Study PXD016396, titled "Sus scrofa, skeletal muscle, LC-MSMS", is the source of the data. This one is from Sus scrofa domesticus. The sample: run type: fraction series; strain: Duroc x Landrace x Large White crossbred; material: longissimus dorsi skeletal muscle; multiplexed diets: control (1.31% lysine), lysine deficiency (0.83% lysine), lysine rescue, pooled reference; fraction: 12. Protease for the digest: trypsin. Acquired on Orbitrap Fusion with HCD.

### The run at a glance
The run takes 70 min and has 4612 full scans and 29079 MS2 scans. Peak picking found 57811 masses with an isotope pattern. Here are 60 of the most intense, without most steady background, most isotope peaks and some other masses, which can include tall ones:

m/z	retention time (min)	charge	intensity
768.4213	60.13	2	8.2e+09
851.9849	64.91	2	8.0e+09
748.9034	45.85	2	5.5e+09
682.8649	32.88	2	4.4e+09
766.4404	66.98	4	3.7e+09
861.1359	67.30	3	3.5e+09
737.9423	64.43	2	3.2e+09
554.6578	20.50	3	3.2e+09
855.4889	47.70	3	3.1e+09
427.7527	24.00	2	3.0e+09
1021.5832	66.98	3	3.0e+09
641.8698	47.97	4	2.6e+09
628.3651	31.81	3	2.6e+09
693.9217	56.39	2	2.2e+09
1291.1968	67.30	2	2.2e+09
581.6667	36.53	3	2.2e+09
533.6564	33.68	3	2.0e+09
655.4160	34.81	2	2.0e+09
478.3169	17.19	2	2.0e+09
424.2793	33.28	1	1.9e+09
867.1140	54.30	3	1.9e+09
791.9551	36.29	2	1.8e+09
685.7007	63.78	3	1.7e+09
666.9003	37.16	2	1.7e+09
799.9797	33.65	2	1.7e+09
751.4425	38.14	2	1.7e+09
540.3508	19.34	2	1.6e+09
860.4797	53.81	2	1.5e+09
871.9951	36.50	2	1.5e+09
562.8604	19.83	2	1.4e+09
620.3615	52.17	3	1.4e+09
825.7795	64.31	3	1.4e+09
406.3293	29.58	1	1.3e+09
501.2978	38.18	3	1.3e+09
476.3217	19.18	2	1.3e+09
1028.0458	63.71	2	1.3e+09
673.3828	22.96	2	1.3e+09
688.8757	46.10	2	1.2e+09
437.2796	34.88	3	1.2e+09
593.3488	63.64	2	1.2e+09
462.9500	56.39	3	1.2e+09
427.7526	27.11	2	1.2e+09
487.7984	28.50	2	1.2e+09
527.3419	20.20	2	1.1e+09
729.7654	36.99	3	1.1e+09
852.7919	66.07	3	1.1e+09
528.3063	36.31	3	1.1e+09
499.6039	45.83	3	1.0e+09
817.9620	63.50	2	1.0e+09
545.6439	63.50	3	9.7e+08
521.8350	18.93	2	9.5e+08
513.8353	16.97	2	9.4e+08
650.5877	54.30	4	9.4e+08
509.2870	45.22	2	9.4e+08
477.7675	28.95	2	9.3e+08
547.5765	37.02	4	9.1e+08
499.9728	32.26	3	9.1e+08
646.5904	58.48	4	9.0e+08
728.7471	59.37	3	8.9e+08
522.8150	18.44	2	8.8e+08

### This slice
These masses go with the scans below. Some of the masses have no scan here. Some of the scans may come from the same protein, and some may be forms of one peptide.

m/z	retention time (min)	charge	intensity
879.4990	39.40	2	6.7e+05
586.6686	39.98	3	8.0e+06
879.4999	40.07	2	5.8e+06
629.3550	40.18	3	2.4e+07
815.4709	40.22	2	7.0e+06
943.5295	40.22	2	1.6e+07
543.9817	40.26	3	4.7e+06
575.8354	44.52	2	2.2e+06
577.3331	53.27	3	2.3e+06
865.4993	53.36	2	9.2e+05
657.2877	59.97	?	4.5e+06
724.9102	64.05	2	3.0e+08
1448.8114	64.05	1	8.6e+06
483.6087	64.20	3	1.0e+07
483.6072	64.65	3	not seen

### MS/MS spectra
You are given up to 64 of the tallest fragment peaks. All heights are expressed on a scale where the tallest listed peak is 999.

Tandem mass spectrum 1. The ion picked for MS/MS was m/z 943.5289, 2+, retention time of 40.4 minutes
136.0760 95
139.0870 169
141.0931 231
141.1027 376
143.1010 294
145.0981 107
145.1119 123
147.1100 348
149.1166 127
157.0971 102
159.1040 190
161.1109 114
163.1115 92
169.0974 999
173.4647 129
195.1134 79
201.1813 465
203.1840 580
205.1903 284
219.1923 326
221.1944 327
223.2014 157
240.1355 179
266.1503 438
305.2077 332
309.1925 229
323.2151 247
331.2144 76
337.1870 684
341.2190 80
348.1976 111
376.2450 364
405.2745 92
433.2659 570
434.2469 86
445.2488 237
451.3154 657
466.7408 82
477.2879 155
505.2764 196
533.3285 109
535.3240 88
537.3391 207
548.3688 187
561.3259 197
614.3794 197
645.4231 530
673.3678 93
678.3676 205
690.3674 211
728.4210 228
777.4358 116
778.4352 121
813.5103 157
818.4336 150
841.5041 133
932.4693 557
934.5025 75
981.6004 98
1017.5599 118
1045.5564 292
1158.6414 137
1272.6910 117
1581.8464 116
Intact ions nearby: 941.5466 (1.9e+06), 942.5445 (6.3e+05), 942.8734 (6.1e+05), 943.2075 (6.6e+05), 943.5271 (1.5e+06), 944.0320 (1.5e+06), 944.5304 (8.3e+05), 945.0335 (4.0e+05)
Peak assignments:
136.0760	imm. Y
341.2190	NII internal
405.2745	a1
433.2659	b1
451.3154	y1
533.3285	a2
561.3259	b2
614.3794	y2
690.3674	b3
728.4210	y3
818.4336	b4
841.5041	y4
932.4693	b5
1017.5599	a6
1045.5564	b6
1158.6414	b7
1272.6910	b8
First choice: [+304.2054]-QQEQNIINYK[+304.2054], firm, 99%
Source protein: Actinin alpha 3 (ACTN3, A0A5G2QU26)

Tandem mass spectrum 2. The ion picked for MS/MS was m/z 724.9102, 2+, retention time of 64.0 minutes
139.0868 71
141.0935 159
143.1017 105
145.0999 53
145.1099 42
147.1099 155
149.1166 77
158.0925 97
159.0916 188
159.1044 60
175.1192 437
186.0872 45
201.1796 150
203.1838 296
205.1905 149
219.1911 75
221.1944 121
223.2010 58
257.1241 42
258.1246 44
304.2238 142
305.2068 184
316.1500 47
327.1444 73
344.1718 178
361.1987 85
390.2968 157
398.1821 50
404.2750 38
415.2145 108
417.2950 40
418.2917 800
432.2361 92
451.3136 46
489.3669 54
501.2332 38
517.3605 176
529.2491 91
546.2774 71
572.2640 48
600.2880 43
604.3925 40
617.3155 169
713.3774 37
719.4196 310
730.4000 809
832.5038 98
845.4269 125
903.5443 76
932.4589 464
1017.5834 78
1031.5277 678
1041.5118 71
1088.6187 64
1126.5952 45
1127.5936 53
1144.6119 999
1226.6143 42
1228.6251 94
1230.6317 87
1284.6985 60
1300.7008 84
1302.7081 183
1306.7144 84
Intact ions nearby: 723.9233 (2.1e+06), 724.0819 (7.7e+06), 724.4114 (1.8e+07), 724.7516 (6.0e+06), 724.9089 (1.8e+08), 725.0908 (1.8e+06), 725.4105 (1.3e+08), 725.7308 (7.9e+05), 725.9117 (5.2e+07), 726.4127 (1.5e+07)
Peak assignments:
158.0925	y1-NH3
159.0916	imm. W
175.1192	y1
186.0872	AN internal
257.1241	ANA internal
258.1246	AW internal
316.1500	SDI internal
344.1718	y2-NH3
361.1987	y2
390.2968	a1
415.2145	y3-NH3
418.2917	b1
432.2361	y3
489.3669	a2
517.3605	b2
529.2491	y4-NH3
546.2774	y4
600.2880	y5-NH3
604.3925	b3
617.3155	y5
713.3774	y6-NH3
719.4196	b4
730.4000	y6
832.5038	b5
845.4269	y7
903.5443	b6
932.4589	y8
1017.5834	b7
1031.5277	y9
1088.6187	b8
First choice: [+304.2054]-LVSDIANAWR, firm, 99%
Source protein: Actinin alpha 3 (ACTN3, A0A5G2QU26)

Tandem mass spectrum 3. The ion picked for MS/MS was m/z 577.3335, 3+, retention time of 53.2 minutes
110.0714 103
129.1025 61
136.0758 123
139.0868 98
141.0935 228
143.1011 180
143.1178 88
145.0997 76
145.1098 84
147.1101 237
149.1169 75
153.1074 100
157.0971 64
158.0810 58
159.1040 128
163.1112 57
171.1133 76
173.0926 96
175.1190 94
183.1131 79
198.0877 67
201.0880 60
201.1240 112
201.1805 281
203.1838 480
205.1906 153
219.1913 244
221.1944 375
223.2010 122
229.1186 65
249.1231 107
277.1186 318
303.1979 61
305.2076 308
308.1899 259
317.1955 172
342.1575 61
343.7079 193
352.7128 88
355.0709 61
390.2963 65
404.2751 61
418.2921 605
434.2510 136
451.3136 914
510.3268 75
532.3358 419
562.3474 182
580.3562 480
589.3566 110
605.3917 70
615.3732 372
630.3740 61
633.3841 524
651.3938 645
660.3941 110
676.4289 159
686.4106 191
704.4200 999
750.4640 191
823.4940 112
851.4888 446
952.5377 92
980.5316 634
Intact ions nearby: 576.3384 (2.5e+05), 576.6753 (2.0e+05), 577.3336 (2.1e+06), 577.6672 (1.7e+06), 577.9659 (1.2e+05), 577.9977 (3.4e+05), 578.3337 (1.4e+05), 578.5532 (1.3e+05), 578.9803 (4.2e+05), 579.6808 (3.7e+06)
Peak assignments:
143.1178	VA-CO internal
171.1133	VA internal
173.0926	TA internal
201.1240	EV-CO internal
229.1186	EV internal
249.1231	FE-CO internal
277.1186	FE internal
317.1955	y3-H2O^2
390.2963	a1
418.2921	b1
451.3136	y1
532.3358	b2
562.3474	y2-H2O
580.3562	y2
605.3917	a3
615.3732	b3-H2O
633.3841	b3
651.3938	y3
676.4289	a4
686.4106	b4-H2O
704.4200	b4
750.4640	y4
823.4940	a5
851.4888	b5
952.5377	a6
980.5316	b6
First choice: [+304.2054]-LNTAFEVAEK[+304.2054], firm, 99%
Source protein: Actinin alpha 3 (ACTN3, A0A5G2QU26)

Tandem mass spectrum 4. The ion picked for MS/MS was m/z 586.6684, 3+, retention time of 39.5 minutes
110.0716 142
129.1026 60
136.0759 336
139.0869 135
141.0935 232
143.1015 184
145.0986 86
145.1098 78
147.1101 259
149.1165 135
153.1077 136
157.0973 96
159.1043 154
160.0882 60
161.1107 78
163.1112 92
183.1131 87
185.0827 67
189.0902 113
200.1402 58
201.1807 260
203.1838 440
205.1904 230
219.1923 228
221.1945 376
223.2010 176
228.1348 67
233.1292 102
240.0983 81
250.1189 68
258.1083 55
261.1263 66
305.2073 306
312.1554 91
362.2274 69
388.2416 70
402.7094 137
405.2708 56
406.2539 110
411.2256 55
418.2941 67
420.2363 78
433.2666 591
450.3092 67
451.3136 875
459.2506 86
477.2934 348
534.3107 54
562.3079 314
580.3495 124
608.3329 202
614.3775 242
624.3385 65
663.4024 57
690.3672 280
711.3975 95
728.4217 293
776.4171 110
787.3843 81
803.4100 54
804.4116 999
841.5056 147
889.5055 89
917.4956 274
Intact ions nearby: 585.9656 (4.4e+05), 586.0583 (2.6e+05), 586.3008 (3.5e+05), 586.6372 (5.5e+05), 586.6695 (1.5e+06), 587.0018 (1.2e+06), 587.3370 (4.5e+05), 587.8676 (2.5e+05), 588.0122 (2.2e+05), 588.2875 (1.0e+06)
Relative to scan 1, this peptide measures about 128.06 Da lighter. The peaks in common include that scan's b1, y1, y2, y3 and y4. Shifted by that mass: that scan's b3 to 562.3079 (b2 here), b4 to 690.3672 (b3 here), b5 to 804.4116 (b4 here), b6 to 917.4956 (b5 here).
Peak assignments:
136.0759	imm. Y
200.1402	NI-CO internal
228.1348	NI internal
240.0983	EQ-H2O internal
258.1083	EQ internal
405.2708	a1
433.2666	b1
451.3136	y1
534.3107	a2
562.3079	b2
614.3775	y2
690.3672	b3
711.3975	y3-NH3
728.4217	y3
776.4171	a4
787.3843	b4-NH3
804.4116	b4
841.5056	y4
917.4956	b5
First choice: [+304.2054]-QEQNIINYK[+304.2054], firm, 99%
Source protein: Actinin alpha 3 (ACTN3, A0A5G2QU26)

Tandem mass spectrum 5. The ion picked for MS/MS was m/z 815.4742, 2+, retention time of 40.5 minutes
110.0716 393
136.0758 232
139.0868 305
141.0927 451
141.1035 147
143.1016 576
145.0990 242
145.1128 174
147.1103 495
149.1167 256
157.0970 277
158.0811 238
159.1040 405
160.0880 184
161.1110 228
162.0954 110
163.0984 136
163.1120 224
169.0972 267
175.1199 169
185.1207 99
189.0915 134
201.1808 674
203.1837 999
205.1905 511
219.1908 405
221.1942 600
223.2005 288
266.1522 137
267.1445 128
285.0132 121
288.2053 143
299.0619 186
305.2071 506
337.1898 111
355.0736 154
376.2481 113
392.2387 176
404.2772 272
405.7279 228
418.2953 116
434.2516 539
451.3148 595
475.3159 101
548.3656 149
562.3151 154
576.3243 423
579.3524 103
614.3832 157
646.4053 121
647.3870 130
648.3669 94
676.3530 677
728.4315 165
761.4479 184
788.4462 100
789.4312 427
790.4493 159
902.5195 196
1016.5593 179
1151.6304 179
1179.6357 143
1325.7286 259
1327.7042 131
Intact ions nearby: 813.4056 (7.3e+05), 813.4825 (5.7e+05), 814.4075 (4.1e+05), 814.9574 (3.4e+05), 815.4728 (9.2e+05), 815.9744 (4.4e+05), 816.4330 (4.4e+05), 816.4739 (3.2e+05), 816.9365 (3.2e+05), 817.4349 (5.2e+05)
Against scan 4, this peptide measures about 128.05 Da lighter. The peaks in common include that scan's y1, y2 and y3. Shifted by that mass: that scan's b2 to 434.2516 (b1 here), b3 to 562.3151 (b2 here), b4 to 676.3530 (b3 here), b5 to 789.4312 (b4 here).
Peak assignments:
136.0758	imm. Y
434.2516	b1
451.3148	y1
562.3151	b2
614.3832	y2
648.3669	a3
676.3530	b3
728.4315	y3
789.4312	b4
902.5195	b5
1016.5593	b6
1151.6304	a7
1179.6357	b7
First choice: [+304.2054]-EQNIINYK[+304.2054], firm, 99%
Source protein: Actinin alpha 3 (ACTN3, A0A5G2QU26)

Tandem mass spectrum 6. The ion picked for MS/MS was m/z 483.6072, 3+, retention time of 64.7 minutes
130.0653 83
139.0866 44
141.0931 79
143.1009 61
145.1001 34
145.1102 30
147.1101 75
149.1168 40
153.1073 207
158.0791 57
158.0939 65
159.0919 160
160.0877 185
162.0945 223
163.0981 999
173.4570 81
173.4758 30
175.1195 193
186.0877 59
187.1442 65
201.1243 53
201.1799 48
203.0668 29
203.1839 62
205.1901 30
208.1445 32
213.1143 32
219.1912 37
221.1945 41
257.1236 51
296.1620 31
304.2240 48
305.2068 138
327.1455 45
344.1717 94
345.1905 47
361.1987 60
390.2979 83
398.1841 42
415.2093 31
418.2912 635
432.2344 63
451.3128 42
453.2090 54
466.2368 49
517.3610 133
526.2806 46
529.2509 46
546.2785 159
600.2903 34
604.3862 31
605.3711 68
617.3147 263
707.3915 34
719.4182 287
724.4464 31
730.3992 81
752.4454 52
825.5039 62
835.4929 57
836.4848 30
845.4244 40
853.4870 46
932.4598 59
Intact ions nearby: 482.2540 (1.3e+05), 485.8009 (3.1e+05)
The same neutral mass as scan 2, in a different charge state. Shared peaks include that scan's y1, y2, y3, y4, y5, y6, y7 and y8.
Peak assignments:
158.0939	y1-NH3
159.0919	imm. W
175.1195	y1
186.0877	AN internal
203.0668	SD internal
257.1236	ANA internal
344.1717	y2-NH3
361.1987	y2
390.2979	a1
415.2093	y3-NH3
418.2912	b1
432.2344	y3
517.3610	b2
529.2509	y4-NH3
546.2785	y4
600.2903	y5-NH3
604.3862	b3
617.3147	y5
719.4182	b4
730.3992	y6
845.4244	y7
932.4598	y8
First choice: [+304.2054]-LVSDIANAWR, firm, 99%
Source protein: Actinin alpha 3 (ACTN3, A0A5G2QU26)

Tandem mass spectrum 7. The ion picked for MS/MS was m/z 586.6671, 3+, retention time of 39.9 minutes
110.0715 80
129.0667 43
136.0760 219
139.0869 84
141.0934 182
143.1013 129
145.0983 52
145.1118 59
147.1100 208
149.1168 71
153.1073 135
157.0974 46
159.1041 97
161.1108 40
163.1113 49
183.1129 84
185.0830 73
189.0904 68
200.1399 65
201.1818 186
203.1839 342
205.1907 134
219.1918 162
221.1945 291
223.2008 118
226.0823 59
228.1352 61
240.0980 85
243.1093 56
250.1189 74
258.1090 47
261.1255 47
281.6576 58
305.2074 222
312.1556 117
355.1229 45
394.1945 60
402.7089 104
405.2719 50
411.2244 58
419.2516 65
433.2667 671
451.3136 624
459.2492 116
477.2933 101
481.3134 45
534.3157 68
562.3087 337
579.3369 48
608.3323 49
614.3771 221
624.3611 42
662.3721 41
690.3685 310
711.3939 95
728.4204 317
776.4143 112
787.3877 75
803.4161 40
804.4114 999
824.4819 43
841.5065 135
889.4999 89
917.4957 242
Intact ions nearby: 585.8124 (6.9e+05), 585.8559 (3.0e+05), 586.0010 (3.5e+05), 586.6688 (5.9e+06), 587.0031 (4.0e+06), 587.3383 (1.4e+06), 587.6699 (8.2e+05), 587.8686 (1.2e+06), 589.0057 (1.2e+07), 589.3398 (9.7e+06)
Same precursor as scan 4 and at about the same time. Shared peaks include scan 4's b2, b3, b4, b5, y1, y2, y3 and y4.
Peak assignments:
136.0760	imm. Y
200.1399	NI-CO internal
228.1352	NI internal
240.0980	EQ-H2O internal
243.1093	QN internal
258.1090	EQ internal
405.2719	a1
433.2667	b1
451.3136	y1
534.3157	a2
562.3087	b2
614.3771	y2
662.3721	a3
690.3685	b3
711.3939	y3-NH3
728.4204	y3
776.4143	a4
787.3877	b4-NH3
804.4114	b4
824.4819	y4-NH3
841.5065	y4
889.4999	a5
917.4957	b5
First choice: [+304.2054]-QEQNIINYK[+304.2054], firm, 99%
Source protein: Actinin alpha 3 (ACTN3, A0A5G2QU26)

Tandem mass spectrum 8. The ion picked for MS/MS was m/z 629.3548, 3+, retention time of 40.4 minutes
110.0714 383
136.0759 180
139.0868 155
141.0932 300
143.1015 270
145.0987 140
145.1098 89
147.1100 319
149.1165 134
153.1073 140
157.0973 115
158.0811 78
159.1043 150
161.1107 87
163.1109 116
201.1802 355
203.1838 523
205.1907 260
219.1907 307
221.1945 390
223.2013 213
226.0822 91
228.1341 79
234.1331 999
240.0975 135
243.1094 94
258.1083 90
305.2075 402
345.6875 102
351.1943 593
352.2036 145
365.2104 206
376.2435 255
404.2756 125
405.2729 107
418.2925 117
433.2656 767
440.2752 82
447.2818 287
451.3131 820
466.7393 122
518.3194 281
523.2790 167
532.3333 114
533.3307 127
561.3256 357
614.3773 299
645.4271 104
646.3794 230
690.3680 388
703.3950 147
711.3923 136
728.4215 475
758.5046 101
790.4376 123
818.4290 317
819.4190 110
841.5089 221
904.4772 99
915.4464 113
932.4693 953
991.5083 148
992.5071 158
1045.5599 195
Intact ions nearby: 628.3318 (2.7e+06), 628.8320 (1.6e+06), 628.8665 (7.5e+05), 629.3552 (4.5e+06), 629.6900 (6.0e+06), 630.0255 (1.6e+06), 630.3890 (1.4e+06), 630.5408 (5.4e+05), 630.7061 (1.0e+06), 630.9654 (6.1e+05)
The same neutral mass as scan 1, in a different charge state and at about the same time. Shared peaks include that scan's b3, b4, b5, b6, y1, y2, y3 and y4.
Peak assignments:
136.0759	imm. Y
405.2729	a1
433.2656	b1
451.3131	y1
533.3307	a2
561.3256	b2
614.3773	y2
690.3680	b3
711.3923	y3-NH3
728.4215	y3
818.4290	b4
841.5089	y4
904.4772	a5
915.4464	b5-NH3
932.4693	b5
1045.5599	b6
First choice: [+304.2054]-QQEQNIINYK[+304.2054], firm, 99%
Source protein: Actinin alpha 3 (ACTN3, A0A5G2QU26)

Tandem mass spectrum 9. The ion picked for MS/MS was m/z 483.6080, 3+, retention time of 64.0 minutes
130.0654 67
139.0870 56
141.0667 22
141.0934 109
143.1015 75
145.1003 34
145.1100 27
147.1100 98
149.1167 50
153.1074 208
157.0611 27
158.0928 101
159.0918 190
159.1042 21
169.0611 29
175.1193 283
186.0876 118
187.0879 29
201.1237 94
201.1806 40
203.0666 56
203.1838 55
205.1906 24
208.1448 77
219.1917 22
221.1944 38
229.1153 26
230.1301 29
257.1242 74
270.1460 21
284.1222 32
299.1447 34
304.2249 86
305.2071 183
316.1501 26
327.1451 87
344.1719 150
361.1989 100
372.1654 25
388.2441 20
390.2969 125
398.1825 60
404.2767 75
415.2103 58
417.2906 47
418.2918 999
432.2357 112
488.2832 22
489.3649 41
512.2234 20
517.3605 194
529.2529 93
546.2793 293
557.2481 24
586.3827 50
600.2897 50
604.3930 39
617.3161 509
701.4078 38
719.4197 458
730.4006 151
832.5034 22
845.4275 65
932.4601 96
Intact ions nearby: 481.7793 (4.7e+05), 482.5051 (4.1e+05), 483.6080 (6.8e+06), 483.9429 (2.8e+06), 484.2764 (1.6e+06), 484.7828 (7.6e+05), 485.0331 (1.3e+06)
The same precursor as scan 6. Recurring here: scan 6's y1, y2, y3, y4, y5, y6, y7 and y8.
Peak assignments:
158.0928	y1-NH3
159.0918	imm. W
175.1193	y1
186.0876	AN internal
203.0666	SD internal
257.1242	ANA internal
316.1501	SDI internal
344.1719	y2-NH3
361.1989	y2
372.1654	NAW internal
415.2103	y3-NH3
432.2357	y3
517.3605	b2
529.2529	y4-NH3
546.2793	y4
586.3827	b3-H2O
600.2897	y5-NH3
604.3930	b3
617.3161	y5
701.4078	b4-H2O
719.4197	b4
730.4006	y6
832.5034	b5
845.4275	y7
932.4601	y8
First choice: [+304.2054]-LVSDIANAWR, firm, 99%
Source protein: Actinin alpha 3 (ACTN3, A0A5G2QU26)

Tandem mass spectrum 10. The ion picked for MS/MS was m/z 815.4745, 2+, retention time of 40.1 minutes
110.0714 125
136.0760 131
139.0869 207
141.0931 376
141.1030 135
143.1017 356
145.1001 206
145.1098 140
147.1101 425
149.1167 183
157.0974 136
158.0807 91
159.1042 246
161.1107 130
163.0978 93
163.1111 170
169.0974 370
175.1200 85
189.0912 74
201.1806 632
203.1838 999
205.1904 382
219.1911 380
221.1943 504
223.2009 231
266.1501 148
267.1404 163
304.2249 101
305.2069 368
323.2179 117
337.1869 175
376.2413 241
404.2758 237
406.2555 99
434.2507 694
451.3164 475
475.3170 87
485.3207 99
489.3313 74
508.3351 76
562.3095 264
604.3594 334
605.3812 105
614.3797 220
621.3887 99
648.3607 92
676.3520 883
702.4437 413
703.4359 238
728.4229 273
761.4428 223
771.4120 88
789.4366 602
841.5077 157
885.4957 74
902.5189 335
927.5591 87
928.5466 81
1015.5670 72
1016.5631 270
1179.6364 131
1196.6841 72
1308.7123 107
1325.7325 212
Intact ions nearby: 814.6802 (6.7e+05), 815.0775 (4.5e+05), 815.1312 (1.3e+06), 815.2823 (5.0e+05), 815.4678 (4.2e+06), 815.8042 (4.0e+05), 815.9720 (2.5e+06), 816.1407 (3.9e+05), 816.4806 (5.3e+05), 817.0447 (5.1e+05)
Same precursor as scan 5 and at about the same time. Recurring here: that scan's b3, b4, b5, b6, b7, y1, y2 and y3.
Peak assignments:
136.0760	imm. Y
406.2555	a1
434.2507	b1
451.3164	y1
562.3095	b2
614.3797	y2
648.3607	a3
676.3520	b3
728.4229	y3
761.4428	a4
789.4366	b4
841.5077	y4
885.4957	b5-NH3
902.5189	b5
1016.5631	b6
1179.6364	b7
1196.6841	y7
First choice: [+304.2054]-EQNIINYK[+304.2054], firm, 99%
Source protein: Actinin alpha 3 (ACTN3, A0A5G2QU26)

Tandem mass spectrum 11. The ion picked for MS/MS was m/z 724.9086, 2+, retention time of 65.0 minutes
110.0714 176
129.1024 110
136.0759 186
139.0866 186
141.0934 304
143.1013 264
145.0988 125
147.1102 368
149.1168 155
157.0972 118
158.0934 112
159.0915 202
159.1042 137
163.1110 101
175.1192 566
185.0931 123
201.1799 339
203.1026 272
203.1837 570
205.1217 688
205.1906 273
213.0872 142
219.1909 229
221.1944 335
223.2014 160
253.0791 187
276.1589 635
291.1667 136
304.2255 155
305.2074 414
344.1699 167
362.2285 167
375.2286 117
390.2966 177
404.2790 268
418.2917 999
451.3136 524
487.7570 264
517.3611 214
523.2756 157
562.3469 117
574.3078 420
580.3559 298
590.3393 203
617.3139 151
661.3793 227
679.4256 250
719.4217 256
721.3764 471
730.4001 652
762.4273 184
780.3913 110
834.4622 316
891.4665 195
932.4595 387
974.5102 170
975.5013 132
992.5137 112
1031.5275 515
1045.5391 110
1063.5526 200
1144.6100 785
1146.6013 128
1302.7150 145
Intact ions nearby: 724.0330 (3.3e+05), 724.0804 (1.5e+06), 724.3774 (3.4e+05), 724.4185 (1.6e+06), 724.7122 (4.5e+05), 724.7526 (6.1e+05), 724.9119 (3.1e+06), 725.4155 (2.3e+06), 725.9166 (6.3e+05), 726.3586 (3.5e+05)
Same neutral mass as scan 9, in a different charge state. Recurring here: scan 9's b2, b4, y1, y5, y6 and y8.
Peak assignments:
158.0934	y1-NH3
159.0915	imm. W
175.1192	y1
344.1699	y2-NH3
390.2966	a1
418.2917	b1
517.3611	b2
617.3139	y5
719.4217	b4
730.4001	y6
932.4595	y8
1031.5275	y9
First choice: [+304.2054]-LVSDIANAWR, firm, 99%
Source protein: Actinin alpha 3 (ACTN3, A0A5G2QU26)

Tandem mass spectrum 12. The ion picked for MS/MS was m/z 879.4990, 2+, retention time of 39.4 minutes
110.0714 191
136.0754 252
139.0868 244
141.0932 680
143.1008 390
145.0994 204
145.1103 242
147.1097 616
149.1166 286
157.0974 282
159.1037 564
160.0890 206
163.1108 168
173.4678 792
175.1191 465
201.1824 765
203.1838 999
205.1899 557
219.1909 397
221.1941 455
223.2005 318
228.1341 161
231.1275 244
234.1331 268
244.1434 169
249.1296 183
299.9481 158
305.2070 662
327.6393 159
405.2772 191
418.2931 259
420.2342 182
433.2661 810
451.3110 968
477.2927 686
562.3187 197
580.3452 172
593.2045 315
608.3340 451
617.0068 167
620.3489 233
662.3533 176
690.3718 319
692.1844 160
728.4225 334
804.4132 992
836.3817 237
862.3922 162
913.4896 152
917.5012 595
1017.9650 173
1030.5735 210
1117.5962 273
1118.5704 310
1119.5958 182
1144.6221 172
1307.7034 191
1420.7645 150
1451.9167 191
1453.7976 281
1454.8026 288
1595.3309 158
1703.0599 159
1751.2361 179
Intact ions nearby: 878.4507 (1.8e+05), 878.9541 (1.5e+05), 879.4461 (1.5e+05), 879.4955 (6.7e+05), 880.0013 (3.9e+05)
Same neutral mass as scan 4, in a different charge state and at about the same time. Shared peaks include scan 4's b1, b2, b3, b4, b5, y1 and y3.
Peak assignments:
136.0754	imm. Y
405.2772	a1
433.2661	b1
451.3110	y1
562.3187	b2
690.3718	b3
728.4225	y3
804.4132	b4
917.5012	b5
1030.5735	b6
1144.6221	b7
1307.7034	b8
First choice: [+304.2054]-QEQNIINYK[+304.2054], firm, 99%
Source protein: Actinin alpha 3 (ACTN3, A0A5G2QU26)

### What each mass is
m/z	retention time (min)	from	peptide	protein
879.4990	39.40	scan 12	[+304.2054]-QEQNIINYK[+304.2054]	ACTN3
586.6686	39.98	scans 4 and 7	[+304.2054]-QEQNIINYK[+304.2054]	ACTN3
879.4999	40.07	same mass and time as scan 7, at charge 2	[+304.2054]-QEQNIINYK[+304.2054]	ACTN3
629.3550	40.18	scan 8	[+304.2054]-QQEQNIINYK[+304.2054]	ACTN3
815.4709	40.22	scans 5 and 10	[+304.2054]-EQNIINYK[+304.2054]	ACTN3
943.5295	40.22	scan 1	[+304.2054]-QQEQNIINYK[+304.2054]	ACTN3
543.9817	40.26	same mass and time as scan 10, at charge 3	[+304.2054]-EQNIINYK[+304.2054]	ACTN3
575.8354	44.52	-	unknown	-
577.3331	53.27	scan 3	[+304.2054]-LNTAFEVAEK[+304.2054]	ACTN3
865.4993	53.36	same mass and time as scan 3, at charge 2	[+304.2054]-LNTAFEVAEK[+304.2054]	ACTN3
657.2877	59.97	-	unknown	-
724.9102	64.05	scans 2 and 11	[+304.2054]-LVSDIANAWR	ACTN3
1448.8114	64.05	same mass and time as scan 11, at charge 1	[+304.2054]-LVSDIANAWR	ACTN3
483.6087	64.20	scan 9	[+304.2054]-LVSDIANAWR	ACTN3
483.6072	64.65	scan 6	[+304.2054]-LVSDIANAWR	ACTN3

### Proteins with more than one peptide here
- Scans 1, 2, 3, 4, 5, 6, 7, 8, 9, 10, 11 and 12: 5 peptides of Actinin alpha 3 (ACTN3, A0A5G2QU26). These scans cover residues 222-231, 377-386 and 690-699 of its 933 residues.